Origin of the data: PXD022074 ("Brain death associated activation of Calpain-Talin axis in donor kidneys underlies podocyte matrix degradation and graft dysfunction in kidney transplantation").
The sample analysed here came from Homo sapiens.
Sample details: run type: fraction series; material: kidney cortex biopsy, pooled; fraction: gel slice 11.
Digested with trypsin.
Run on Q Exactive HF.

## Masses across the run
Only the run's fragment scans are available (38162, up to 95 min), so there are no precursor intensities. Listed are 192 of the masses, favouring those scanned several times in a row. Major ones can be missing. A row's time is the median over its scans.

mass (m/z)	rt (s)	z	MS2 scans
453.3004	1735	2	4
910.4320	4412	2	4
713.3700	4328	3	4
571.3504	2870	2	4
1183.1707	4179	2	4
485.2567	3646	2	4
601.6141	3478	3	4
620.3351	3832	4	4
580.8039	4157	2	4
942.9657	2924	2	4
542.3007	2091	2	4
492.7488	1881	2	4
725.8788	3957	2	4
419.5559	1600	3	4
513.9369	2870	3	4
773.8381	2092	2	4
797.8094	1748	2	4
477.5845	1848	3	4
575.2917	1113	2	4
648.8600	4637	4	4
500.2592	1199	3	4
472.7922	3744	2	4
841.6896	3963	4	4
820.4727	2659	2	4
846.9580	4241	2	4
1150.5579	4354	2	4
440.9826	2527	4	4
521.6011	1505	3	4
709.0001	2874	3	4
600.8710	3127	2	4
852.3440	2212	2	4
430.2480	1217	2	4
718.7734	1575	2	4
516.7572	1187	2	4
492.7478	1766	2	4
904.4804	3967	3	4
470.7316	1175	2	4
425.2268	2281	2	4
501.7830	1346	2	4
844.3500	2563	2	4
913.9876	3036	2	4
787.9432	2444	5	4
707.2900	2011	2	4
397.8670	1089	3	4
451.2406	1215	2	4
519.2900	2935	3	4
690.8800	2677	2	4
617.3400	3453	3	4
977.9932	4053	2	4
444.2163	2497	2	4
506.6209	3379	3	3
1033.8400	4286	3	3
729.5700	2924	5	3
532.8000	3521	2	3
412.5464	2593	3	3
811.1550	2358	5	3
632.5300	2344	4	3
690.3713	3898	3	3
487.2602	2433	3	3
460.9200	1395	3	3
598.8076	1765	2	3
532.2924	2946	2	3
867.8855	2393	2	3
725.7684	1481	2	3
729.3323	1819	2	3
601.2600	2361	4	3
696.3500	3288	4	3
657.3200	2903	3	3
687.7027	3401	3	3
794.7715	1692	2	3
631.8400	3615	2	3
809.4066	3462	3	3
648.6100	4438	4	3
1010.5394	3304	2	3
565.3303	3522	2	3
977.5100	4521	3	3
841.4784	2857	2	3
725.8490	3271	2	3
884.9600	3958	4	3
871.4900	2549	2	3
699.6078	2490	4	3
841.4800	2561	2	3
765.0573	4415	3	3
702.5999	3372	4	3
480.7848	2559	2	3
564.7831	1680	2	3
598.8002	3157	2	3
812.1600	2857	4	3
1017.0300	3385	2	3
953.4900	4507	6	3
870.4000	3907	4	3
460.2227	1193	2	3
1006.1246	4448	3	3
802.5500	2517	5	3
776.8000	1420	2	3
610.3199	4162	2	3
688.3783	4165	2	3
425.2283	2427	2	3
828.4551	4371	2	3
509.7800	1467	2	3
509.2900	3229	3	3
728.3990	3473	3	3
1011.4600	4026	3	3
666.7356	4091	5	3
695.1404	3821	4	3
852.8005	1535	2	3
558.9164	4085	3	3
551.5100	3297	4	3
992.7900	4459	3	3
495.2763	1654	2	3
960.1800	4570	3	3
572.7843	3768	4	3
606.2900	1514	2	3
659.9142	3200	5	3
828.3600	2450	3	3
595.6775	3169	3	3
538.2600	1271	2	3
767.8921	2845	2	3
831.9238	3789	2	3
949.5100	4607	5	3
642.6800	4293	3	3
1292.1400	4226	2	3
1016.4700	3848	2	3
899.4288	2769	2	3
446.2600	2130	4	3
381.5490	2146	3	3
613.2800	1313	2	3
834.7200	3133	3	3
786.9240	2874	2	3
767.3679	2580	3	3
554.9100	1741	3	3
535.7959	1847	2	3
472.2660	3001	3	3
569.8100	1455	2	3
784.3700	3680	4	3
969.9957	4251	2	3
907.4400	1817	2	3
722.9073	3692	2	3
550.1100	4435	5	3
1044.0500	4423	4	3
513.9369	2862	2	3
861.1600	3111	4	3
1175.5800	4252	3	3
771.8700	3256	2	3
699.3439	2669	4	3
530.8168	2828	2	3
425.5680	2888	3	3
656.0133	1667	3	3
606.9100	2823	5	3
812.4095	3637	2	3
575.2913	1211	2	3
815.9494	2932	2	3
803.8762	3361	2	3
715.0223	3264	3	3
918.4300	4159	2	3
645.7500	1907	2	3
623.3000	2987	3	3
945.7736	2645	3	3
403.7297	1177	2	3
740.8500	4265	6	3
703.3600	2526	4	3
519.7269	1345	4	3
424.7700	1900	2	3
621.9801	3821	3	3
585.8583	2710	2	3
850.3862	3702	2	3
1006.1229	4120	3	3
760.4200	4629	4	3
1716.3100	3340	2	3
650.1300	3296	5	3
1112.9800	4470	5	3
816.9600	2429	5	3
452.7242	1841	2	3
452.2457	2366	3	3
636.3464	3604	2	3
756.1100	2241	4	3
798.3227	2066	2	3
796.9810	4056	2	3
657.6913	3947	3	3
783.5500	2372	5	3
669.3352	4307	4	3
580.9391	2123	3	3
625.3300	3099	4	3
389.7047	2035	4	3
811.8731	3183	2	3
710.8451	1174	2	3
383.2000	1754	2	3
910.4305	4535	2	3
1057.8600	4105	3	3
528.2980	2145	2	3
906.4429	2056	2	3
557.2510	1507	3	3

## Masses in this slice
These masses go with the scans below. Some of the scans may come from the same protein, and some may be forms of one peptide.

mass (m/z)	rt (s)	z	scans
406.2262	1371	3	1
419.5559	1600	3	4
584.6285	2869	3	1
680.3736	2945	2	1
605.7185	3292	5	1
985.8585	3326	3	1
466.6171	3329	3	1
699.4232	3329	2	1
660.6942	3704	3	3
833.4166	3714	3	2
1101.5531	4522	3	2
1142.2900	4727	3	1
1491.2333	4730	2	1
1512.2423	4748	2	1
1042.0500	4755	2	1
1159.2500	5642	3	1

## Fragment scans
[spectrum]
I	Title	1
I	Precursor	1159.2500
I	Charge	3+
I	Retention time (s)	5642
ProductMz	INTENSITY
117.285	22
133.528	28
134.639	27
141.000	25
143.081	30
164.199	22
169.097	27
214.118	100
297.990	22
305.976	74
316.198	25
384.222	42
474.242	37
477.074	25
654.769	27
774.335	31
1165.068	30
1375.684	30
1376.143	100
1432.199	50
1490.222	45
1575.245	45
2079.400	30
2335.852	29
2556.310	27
Peak annotations: y4 474.242, y7 +AND 774.335, y21 2+ 1165.068, y25 2+ 1376.143, y27 2+ +DL 1490.222, y29 2+ +GI 1575.245, b2 +AA 143.081, b3 +A 214.118, b5 +IG 384.222
Rank 1: AAAIGIDLGTTYSC(cam)VGVFQ(deam)HGKVEIIANDQGNR (uncertain); AAAIGIDLGTTYSC(cam)VGVFQHGKVEIIAN(deam)DQGNR (outside chance)
Source protein: Heat shock 70 kDa protein 1A (HSPA1A, P0DMV8), if the peptide is right

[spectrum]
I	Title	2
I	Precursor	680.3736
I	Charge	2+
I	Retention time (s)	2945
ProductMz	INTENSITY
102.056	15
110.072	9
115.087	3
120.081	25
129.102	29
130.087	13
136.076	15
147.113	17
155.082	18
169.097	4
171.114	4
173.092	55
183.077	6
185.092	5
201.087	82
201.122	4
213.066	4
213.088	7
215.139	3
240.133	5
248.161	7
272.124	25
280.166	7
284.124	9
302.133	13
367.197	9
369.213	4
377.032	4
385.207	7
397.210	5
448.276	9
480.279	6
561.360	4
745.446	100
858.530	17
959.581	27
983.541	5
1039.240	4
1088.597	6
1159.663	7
Peak annotations: y1 +K 147.113, y2 +T 248.161, y4 +SI 448.276, y5 +L 561.360, y7 +PS 745.446, y8 +L 858.530, y9 +T 959.581, y11 +AE 1159.663, b2 +AE 201.087, b3 +A 272.124, y1-H2O 129.102, y1-NH3 130.087, b2-H2O 183.077, a2 173.092, int(PS) 185.092, int(SL) 201.122, int(TL) 215.139, int(AET-H2O) 284.124, int(AET) 302.133, int(PSLS) 385.207, imm. E 102.056
Rank 1: AEAETLPSLSITK (secure)
Source protein: Bifunctional 3'-phosphoadenosine 5'-phosphosulfate synthase 2 (PAPSS2, O95340)

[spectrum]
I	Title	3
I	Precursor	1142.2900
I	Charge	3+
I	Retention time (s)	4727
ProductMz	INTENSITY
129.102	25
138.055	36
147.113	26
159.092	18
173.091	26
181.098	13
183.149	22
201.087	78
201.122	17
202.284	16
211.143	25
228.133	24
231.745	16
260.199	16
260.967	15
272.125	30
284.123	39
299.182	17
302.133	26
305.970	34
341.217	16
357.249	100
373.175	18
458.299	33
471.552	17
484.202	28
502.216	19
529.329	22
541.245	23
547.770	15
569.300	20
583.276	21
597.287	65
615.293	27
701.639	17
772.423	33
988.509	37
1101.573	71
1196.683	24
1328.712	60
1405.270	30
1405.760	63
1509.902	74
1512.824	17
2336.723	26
Peak annotations: y1 +K 147.113, y2 +L 260.199, y3 +P 357.249, y4 +T 458.299, y5 +A 529.329, y7 +GW 772.423, y9 +SE 988.509, y10 +L 1101.573, y12 +QV 1328.712, y25 2+ 1405.270, b2 +AE 201.087, b3 +A 272.125, b5 +ET 502.216, b6 +L 615.293, y1-H2O 129.102, b5-H2O 484.202, b6-H2O 597.287, a2 173.091, int(LP-CO) 183.149, int(SL) 201.122, int(LP) 211.143, int(VQ) 228.133, int(AET-H2O) 284.123, int(AET) 302.133, int(QVL) 341.217, imm. W 159.092, y25 2+ isotope 1405.760
Rank 1: AEAETLPSLSITKLDLQWVQVLSEGWATPLK isolated at M+1 (favoured); AEAETLPSLSITKLDLQ(deam)WVQVLSEGWATPLK (outside chance)
Source protein: Bifunctional 3'-phosphoadenosine 5'-phosphosulfate synthase 2 (PAPSS2, O95340)

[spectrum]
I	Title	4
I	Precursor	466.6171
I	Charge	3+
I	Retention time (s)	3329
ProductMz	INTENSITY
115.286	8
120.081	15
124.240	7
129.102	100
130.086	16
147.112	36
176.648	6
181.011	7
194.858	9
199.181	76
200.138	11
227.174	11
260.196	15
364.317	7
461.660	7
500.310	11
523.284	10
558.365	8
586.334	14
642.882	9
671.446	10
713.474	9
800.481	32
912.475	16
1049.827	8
Peak annotations: y1 +K 147.112, y2 +L 260.196, y5 +ANI 558.365, y6 +L 671.446, y7 +E 800.481, y9 2+ +AK 500.310, y11 2+ +GD 586.334, y12 2+ +L 642.882, b2 +LL 227.174, y1-H2O 129.102, y1-NH3 130.086, a2 199.181, int(AK) 200.138
Rank 1: LLGDAKELANILK (secure)
Source protein: Transforming growth factor-beta-induced protein ig-h3 (TGFBI, Q15582)

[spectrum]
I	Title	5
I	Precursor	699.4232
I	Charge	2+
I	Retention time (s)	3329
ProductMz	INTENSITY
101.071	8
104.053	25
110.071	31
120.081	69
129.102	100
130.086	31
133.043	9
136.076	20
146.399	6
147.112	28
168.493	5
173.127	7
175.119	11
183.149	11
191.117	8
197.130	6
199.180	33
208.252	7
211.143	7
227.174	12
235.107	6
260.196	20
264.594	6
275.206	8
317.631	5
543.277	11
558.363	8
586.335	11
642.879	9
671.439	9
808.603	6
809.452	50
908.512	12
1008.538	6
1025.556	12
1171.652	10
The same neutral mass as scan 4, in a different charge state and at about the same time. Shared peaks include scan 4's b2, y1, y2, y5, y6, y11 2+ and y12 2+.
Peak annotations: y1 +K 147.112, y2 +L 260.196, y5 +ANI 558.363, y6 +L 671.439, y11 1171.652, y11 2+ 586.335, y12 2+ +L 642.879, b2 +LL 227.174, b10 1025.556, y1-H2O 129.102, y1-NH3 130.086, b10-NH3 1008.538, a2 199.180
Rank 1: LLGDAKELANILK (secure)
Source protein: Transforming growth factor-beta-induced protein ig-h3 (TGFBI, Q15582)

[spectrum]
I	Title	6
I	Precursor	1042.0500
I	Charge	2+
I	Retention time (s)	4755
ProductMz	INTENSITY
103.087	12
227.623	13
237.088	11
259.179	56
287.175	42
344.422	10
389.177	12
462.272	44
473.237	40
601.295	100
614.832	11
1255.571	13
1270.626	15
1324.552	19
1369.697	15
Peak annotations: y4 462.272, y11 1270.626, y12 +V 1369.697, b2 +(+26)-LF 287.175, b4 +AD 473.237, b6 +AG 601.295, a2 259.179
Rank 1: (+26)-LFADAGLVC(cam)ITSFISPFAK (uncertain)
Source protein: Bifunctional 3'-phosphoadenosine 5'-phosphosulfate synthase 2 (PAPSS2, O95340), if the peptide is right

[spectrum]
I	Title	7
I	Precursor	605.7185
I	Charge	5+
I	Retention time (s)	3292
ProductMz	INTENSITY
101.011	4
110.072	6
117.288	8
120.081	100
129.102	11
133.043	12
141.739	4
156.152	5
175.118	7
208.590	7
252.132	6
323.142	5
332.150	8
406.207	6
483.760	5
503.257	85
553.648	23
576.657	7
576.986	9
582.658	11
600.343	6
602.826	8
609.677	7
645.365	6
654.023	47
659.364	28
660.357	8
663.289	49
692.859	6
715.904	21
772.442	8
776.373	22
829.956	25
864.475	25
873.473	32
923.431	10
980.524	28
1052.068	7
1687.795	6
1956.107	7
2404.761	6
Peak annotations: y1 +R 175.118, y4 +GSS 406.207, y5 +P 503.257, y5 2+ 252.132, y6 +C(cam) 663.289, y6 2+ 332.150, y7 +I 776.373, y8 +F 923.431, b11 2+ 602.826, b12 2+ +I 659.364, b13 2+ +I 715.904, b14 2+ +L 772.442, b15 2+ +D 829.956, b15 3+ 553.648, b16 2+ +S 873.473, b16 3+ 582.658, b18 2+ +VD 980.524, b18 3+ 654.023, y6-H2O 2+ 323.142, b16-H2O 2+ 864.475, imm. H 110.072, imm. F 120.081, imm. C(cam) 133.043
Rank 1: RLEKEVGTPHGIILDSVDAAFIC(cam)PGSSR (probable)
Source protein: Hemopexin (HPX, P02790)

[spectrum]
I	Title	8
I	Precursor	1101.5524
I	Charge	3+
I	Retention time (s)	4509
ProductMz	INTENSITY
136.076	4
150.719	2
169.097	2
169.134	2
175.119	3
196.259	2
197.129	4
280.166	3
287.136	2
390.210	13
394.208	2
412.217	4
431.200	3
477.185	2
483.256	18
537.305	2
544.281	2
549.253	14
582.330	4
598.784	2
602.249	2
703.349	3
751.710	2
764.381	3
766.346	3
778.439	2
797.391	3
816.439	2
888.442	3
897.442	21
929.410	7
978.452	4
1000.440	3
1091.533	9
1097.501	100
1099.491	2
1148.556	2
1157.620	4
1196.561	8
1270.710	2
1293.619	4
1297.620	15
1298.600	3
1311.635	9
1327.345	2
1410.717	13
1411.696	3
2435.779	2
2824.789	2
Peak annotations: y1 +R 175.119, y3 +SQ 390.210, y6 +FND 766.346, y7 +Y 929.410, y8 +A 1000.440, y9 +P 1097.501, y9 2+ 549.253, y10 +V 1196.561, y10 2+ 598.784, y11 +T 1297.620, y12 +I 1410.717, b3 +(+26)-M(ox)KE 431.200, b4 +I 544.281, b8 978.452, b9 +L 1091.533, b10 +G 1148.556, b11 +Y 1311.635, b16 2+ 897.442, y5-NH3 602.249, b7-H2O 797.391, b11-H2O 1293.619, b16-H2O 2+ 888.442, int(PA) 169.097, int(PV-CO) 169.134, int(PV) 197.129, int(TNA) 287.136, int(PVTN) 412.217, int(PVTNA) 483.256, imm. Y 136.076
Rank 1: (+26)-M(ox)KEIAEAYLGYPVTNAVITVPAYFNDSQR (favoured)
Source protein: Heat shock 70 kDa protein 1A (HSPA1A, P0DMV8), if the peptide is right

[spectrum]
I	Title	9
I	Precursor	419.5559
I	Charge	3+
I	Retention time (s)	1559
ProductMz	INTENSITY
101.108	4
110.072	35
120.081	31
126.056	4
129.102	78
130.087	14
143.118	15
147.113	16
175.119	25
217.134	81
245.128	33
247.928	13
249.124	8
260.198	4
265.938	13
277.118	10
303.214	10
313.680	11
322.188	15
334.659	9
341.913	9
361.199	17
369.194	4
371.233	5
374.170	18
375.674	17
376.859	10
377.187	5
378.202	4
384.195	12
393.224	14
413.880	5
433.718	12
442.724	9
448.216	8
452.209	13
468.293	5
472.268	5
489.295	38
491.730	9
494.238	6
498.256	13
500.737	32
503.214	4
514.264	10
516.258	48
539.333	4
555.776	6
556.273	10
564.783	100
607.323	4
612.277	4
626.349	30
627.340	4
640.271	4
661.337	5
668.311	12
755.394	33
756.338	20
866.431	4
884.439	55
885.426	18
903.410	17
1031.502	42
Peak annotations: y1 +K 147.113, y2 +R 303.214, y3 +W 489.295, y4 +H 626.349, y4 2+ 313.680, y5 +E 755.394, y5 2+ 378.202, y6 +E 884.439, y6 2+ 442.724, y7 +F 1031.502, y7 2+ 516.258, y8 2+ +P 564.783, y8 3+ 376.859, b8 2+ 555.776, y1-H2O 129.102, y1-NH3 130.087, y3-NH3 472.268, y5-H2O 2+ 369.194, y6-H2O 866.431, y6-H2O 2+ 433.718, y8-NH3 2+ 556.273, a1 101.108, parent-NH3 3+ 413.880, int(PF-CO) 217.134, int(PF) 245.128, int(FE-CO) 249.124, int(FE) 277.118, int(PFE) 374.170, int(PFEE) 503.214, int(PFEEH) 640.271, imm. H 110.072, imm. F 120.081
Rank 1: KPFEEHWRK (secure)
Source protein: Succinate dehydrogenase [ubiquinone] flavoprotein subunit, mitochondrial (SDHA, P31040)

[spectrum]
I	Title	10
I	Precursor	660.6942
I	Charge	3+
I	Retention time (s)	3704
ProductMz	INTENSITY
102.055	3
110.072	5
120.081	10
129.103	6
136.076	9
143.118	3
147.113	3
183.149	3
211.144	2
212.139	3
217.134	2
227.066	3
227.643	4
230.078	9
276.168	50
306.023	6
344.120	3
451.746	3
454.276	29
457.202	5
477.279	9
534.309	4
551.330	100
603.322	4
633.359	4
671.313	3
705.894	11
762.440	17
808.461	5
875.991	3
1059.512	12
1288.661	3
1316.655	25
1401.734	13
Peak annotations: y4 454.276, y4 2+ 227.643, y5 +P 551.330, y5 2+ 276.168, y8 +SGI 808.461, y13 2+ 705.894, y14 2+ +L 762.440, y16 2+ +NL 875.991, b2 +DN 230.078, b3 +N 344.120, b4 +L 457.202, b9 1059.512, b12 +LSG 1316.655, y5-NH3 534.309, a12 1288.661, int(IP-CO) 183.149, int(IP) 211.144, imm. E 102.055, imm. F 120.081
Rank 1: DNNLLGRFELSGIPPAPR(me) (probable)
Source protein: Heat shock 70 kDa protein 1A (HSPA1A, P0DMV8) (or a close relative)

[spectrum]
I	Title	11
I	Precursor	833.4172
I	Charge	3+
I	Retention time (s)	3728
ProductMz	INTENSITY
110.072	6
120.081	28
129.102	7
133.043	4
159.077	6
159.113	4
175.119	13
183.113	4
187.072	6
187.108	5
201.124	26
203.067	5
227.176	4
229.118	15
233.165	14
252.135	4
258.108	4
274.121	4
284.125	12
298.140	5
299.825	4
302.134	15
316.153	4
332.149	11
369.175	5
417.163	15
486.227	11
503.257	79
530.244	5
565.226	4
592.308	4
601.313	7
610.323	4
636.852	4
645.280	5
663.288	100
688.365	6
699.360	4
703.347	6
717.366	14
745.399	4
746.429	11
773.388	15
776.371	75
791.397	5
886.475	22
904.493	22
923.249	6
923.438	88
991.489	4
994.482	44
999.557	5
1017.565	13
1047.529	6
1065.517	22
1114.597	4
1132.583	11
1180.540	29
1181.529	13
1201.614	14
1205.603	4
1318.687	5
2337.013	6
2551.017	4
Compared with scan 7, the neutral mass is about 526.33 Da lighter. Recurring here: scan 7's y1, y5, y5 2+, y6, y6 2+, y7 and y8. Shifted by that mass, divided by the ion's charge: scan 7's b16 2+ to 610.323 (b12 2+ here), b18 2+ to 717.366 (b14 2+ here).
Peak annotations: y1 +R 175.119, y5 503.257, y5 2+ 252.135, y6 +C(cam) 663.288, y6 2+ 332.149, y7 +I 776.371, y8 +F 923.438, y9 +A 994.482, y10 +A 1065.517, y11 +D 1180.540, b2 +EV 229.118, b8 791.397, b9 +I 904.493, b10 +L 1017.565, b11 +D 1132.583, b12 2+ +S 610.323, b13 +V 1318.687, b14 2+ +D 717.366, y5-NH3 486.227, y6-H2O 645.280, y20-H2O 2+ 1047.529, b4-H2O 369.175, b8-H2O 773.388, b9-H2O 886.475, b10-H2O 999.557, b11-H2O 1114.597, b12-H2O 1201.614, b12-H2O 2+ 601.313, a2 201.124, int(GT) 159.077, int(SV-CO) 159.113, int(DA) 187.072, int(SV) 187.108, int(DS) 203.067, int(II) 227.176, int(DAA) 258.108, int(IC(cam)) 274.121, int(DSV-H2O) 284.125, int(LDS-H2O) 298.140, int(DSV) 302.134, int(LDS) 316.153, int(DSVD) 417.163, imm. H 110.072, imm. F 120.081, imm. C(cam) 133.043
Rank 1: EVGTPHGIILDSVDAAFIC(cam)PGSSR (secure)
Source protein: Hemopexin (HPX, P02790)

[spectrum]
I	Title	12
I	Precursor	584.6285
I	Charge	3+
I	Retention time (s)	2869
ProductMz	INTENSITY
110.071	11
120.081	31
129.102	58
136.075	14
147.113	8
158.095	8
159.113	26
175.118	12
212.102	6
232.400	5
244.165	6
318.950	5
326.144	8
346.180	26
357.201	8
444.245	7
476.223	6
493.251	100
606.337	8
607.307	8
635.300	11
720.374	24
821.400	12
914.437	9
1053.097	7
Peak annotations: y1 +R 175.118, y3 +GN 346.180, y4 +F 493.251, y5 +I 606.337, y6 +N 720.374, b4 444.245, b5 +Y 607.307, b7 +VD 821.400, y1-NH3 158.095, y4-NH3 476.223, y8-NH3 914.437, a2 159.113, int(PN) 212.102, int(PNN) 326.144, imm. F 120.081, imm. Y 136.075
Rank 1: SVKEYVDPNNIFGNR (secure)
Source protein: Alkyldihydroxyacetonephosphate synthase, peroxisomal (AGPS, O00116)

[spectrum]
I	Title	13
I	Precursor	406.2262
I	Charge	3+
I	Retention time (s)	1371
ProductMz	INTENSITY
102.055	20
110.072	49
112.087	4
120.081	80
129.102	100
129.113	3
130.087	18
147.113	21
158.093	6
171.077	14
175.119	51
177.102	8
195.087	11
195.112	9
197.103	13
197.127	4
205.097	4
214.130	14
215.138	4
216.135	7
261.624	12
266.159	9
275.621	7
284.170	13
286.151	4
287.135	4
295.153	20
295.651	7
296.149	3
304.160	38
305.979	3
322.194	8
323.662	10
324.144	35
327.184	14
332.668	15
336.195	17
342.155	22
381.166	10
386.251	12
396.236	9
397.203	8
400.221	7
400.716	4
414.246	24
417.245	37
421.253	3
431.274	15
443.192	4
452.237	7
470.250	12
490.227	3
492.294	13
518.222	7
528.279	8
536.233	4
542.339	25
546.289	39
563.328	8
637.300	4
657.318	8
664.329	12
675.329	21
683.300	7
Peak annotations: y1 +R 175.119, y2 +E 304.160, y3 +I 417.245, y4 +E 546.289, y5 +E 675.329, b2 +GR 214.130, b4 +LS 414.246, b5 +K 542.339, b6 2+ +E 336.195, b7 2+ +E 400.716, y1-NH3 158.093, y2-H2O 286.151, y2-NH3 287.135, y4-H2O 528.279, y5-H2O 657.318, b2-NH3 197.103, b4-H2O 396.236, a4 386.251, parent-H2O 3+ 400.221, imm. E 102.055, imm. R-NH3 112.087, imm. R 129.113
Rank 1: GRLSKEEIER (secure)
Source protein: Heat shock 70 kDa protein 1A (HSPA1A, P0DMV8) (or a close relative)

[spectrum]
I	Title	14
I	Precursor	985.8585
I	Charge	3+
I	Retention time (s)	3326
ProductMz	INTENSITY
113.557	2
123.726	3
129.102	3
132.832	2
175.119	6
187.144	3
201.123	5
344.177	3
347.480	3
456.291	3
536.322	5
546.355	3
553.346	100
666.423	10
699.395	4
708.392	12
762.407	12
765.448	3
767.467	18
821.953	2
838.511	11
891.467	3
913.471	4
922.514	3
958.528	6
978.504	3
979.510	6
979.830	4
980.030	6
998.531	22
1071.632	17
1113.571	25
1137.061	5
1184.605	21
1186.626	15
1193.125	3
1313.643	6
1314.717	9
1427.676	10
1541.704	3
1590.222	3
Peak annotations: y1 +R 175.119, y4 +PAI 456.291, y5 +P 553.346, y9 998.531, y10 +D 1113.571, y11 +A 1184.605, y12 +E 1313.643, y13 +N 1427.676, b2 +VT 201.123, b6 762.407, b8 +PV 958.528, b9 +I 1071.632, b9 2+ 536.322, b10 +D 1186.626, b11 +K 1314.717, b12 2+ +T 708.392, b14 2+ +LN 821.953, b17 2+ +EAD 979.510, b12-H2O 2+ 699.395, b16-NH3 2+ 913.471, b21-H2O 2+ 1193.125, parent-H2O 3+ 979.830, int(TLE) 344.177
Rank 1: VTLEYRPVIDKTLNEADC(pam)ATVPPAIR (favoured)
Source protein: Succinate dehydrogenase [ubiquinone] flavoprotein subunit, mitochondrial (SDHA, P31040), if the peptide is right

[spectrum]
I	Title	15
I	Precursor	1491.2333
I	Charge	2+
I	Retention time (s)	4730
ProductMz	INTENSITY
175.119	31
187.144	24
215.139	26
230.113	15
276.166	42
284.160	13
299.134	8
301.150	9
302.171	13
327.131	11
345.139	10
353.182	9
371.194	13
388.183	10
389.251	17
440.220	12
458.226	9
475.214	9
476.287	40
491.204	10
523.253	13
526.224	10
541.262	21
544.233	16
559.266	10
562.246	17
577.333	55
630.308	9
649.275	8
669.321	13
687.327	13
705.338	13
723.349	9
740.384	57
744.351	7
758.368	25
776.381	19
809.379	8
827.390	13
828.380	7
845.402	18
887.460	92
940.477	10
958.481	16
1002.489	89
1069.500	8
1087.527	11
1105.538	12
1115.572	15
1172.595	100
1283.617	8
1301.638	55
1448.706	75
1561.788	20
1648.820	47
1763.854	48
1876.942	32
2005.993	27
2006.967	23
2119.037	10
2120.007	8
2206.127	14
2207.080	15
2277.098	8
Peak annotations: y1 +R 175.119, y2 +T 276.166, y3 +I 389.251, y4 +S 476.287, y5 +T 577.333, y6 +Y 740.384, y7 +F 887.460, y8 +D 1002.489, y9 +I 1115.572, y10 +G 1172.595, y11 +E 1301.638, y12 +F 1448.706, y13 +L 1561.788, y14 +S 1648.820, y15 +D 1763.854, y16 +I 1876.942, y17 +E 2005.993, y18 +L 2119.037, b2 +TL 215.139, b3 +S 302.171, b7 705.338, b8 +A 776.381, b11 +SLE 1105.538, y11-H2O 1283.617, b3-H2O 284.160, b4-H2O 371.194, b5-H2O 458.226, b6-H2O 559.266, b7-H2O 687.327, b8-H2O 758.368, b9-H2O 845.402, b10-H2O 958.481, b11-H2O 1087.527, a2 187.144, int(TQ) 230.113, int(TQA) 301.150, int(STQA) 388.183
Rank 1: TLSSSTQASLEIDSLFEGIDFYTSITR (secure)
Source protein: Heat shock 70 kDa protein 1A (HSPA1A, P0DMV8)

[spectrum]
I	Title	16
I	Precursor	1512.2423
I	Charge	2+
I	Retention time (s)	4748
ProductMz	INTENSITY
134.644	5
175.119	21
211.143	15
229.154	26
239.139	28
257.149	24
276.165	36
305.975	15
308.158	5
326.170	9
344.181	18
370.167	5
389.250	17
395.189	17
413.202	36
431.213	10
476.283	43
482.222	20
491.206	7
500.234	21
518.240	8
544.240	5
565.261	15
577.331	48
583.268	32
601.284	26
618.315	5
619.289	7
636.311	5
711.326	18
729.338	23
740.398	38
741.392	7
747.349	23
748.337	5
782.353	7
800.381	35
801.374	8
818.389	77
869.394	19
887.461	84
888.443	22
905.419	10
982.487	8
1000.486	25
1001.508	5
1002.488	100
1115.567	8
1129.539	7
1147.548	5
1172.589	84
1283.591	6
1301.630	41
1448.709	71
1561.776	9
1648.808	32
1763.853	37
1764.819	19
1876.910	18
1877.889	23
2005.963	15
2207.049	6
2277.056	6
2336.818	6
Relative to scan 15, this peptide measures about 42.02 Da heavier. The peaks in common include that scan's y10, y11, y12, y13, y14, y15, y16 and y17. Moved by the same mass: that scan's b2 to 257.149, b3 to 344.181, b7 to 747.349, b8 to 818.389, b11 to 1147.548.
Peak annotations: y1 +R 175.119, y2 +T 276.165, y3 +I 389.250, y4 +S 476.283, y5 +T 577.331, y6 +Y 740.398, y7 +F 887.461, y8 +D 1002.488, y9 +I 1115.567, y10 +G 1172.589, y11 +E 1301.630, y12 +F 1448.709, y13 +L 1561.776, y14 +S 1648.808, y15 +D 1763.853, y16 +I 1876.910, y17 +E 2005.963, b2 +(ac)-TL 257.149, b3 +S 344.181, b4 +S 431.213, b5 +S 518.240, b6 +T 619.289, b7 +Q 747.349, b8 +A 818.389, b9 +S 905.419, b11 +LE 1147.548, b2-H2O 239.139, b3-H2O 326.170, b4-H2O 413.202, b5-H2O 500.234, b6-H2O 601.284, b7-H2O 729.338, b8-H2O 800.381, b8-NH3 801.374, b10-H2O 1000.486, b11-H2O 1129.539, a2 229.154
Rank 1: (ac)-TLSSSTQASLEIDSLFEGIDFYTSITR (probable)
Source protein: Heat shock 70 kDa protein 1A (HSPA1A, P0DMV8)

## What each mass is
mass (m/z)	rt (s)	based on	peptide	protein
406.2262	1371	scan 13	GRLSKEEIER	HSPA1A (or a close relative)
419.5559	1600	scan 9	KPFEEHWRK	SDHA
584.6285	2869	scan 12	SVKEYVDPNNIFGNR	AGPS
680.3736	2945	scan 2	AEAETLPSLSITK	PAPSS2
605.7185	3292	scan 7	RLEKEVGTPHGIILDSVDAAFIC(cam)PGSSR	HPX
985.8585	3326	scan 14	VTLEYRPVIDKTLNEADC(pam)ATVPPAIR (uncertain)	SDHA, if the peptide is right
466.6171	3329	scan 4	LLGDAKELANILK	TGFBI
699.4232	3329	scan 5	LLGDAKELANILK	TGFBI
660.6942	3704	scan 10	DNNLLGRFELSGIPPAPR(me)	HSPA1A (or a close relative)
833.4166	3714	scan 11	EVGTPHGIILDSVDAAFIC(cam)PGSSR	HPX
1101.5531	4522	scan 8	(+26)-M(ox)KEIAEAYLGYPVTNAVITVPAYFNDSQR (uncertain)	HSPA1A, if the peptide is right
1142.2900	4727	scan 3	AEAETLPSLSITKLDLQWVQVLSEGWATPLK isolated at M+1 (uncertain)	PAPSS2
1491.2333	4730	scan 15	TLSSSTQASLEIDSLFEGIDFYTSITR	HSPA1A
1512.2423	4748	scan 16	(ac)-TLSSSTQASLEIDSLFEGIDFYTSITR	HSPA1A
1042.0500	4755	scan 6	(+26)-LFADAGLVC(cam)ITSFISPFAK (only a guess)	PAPSS2, if the peptide is right
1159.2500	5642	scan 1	AAAIGIDLGTTYSC(cam)VGVFQ(deam)HGKVEIIANDQGNR (uncertain)	HSPA1A, if the peptide is right

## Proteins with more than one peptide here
- Scans 2 and 3: 2 peptides of Bifunctional 3'-phosphoadenosine 5'-phosphosulfate synthase 2 (PAPSS2, O95340). These scans cover residues 239-269 of its 614 residues. Scan 6 may belong here too.
- Scans 7 and 11: 2 peptides of Hemopexin (HPX, P02790). These scans cover residues 344-371 of its 462 residues.
- Scans 10, 13, 15 and 16: 3 peptides of Heat shock 70 kDa protein 1A (HSPA1A, P0DMV8). These scans cover residues 273-299, 452-469 and 508-517 of its 641 residues. 2 of the peptides could also come from a close relative. Scans 1 and 8 may belong here too.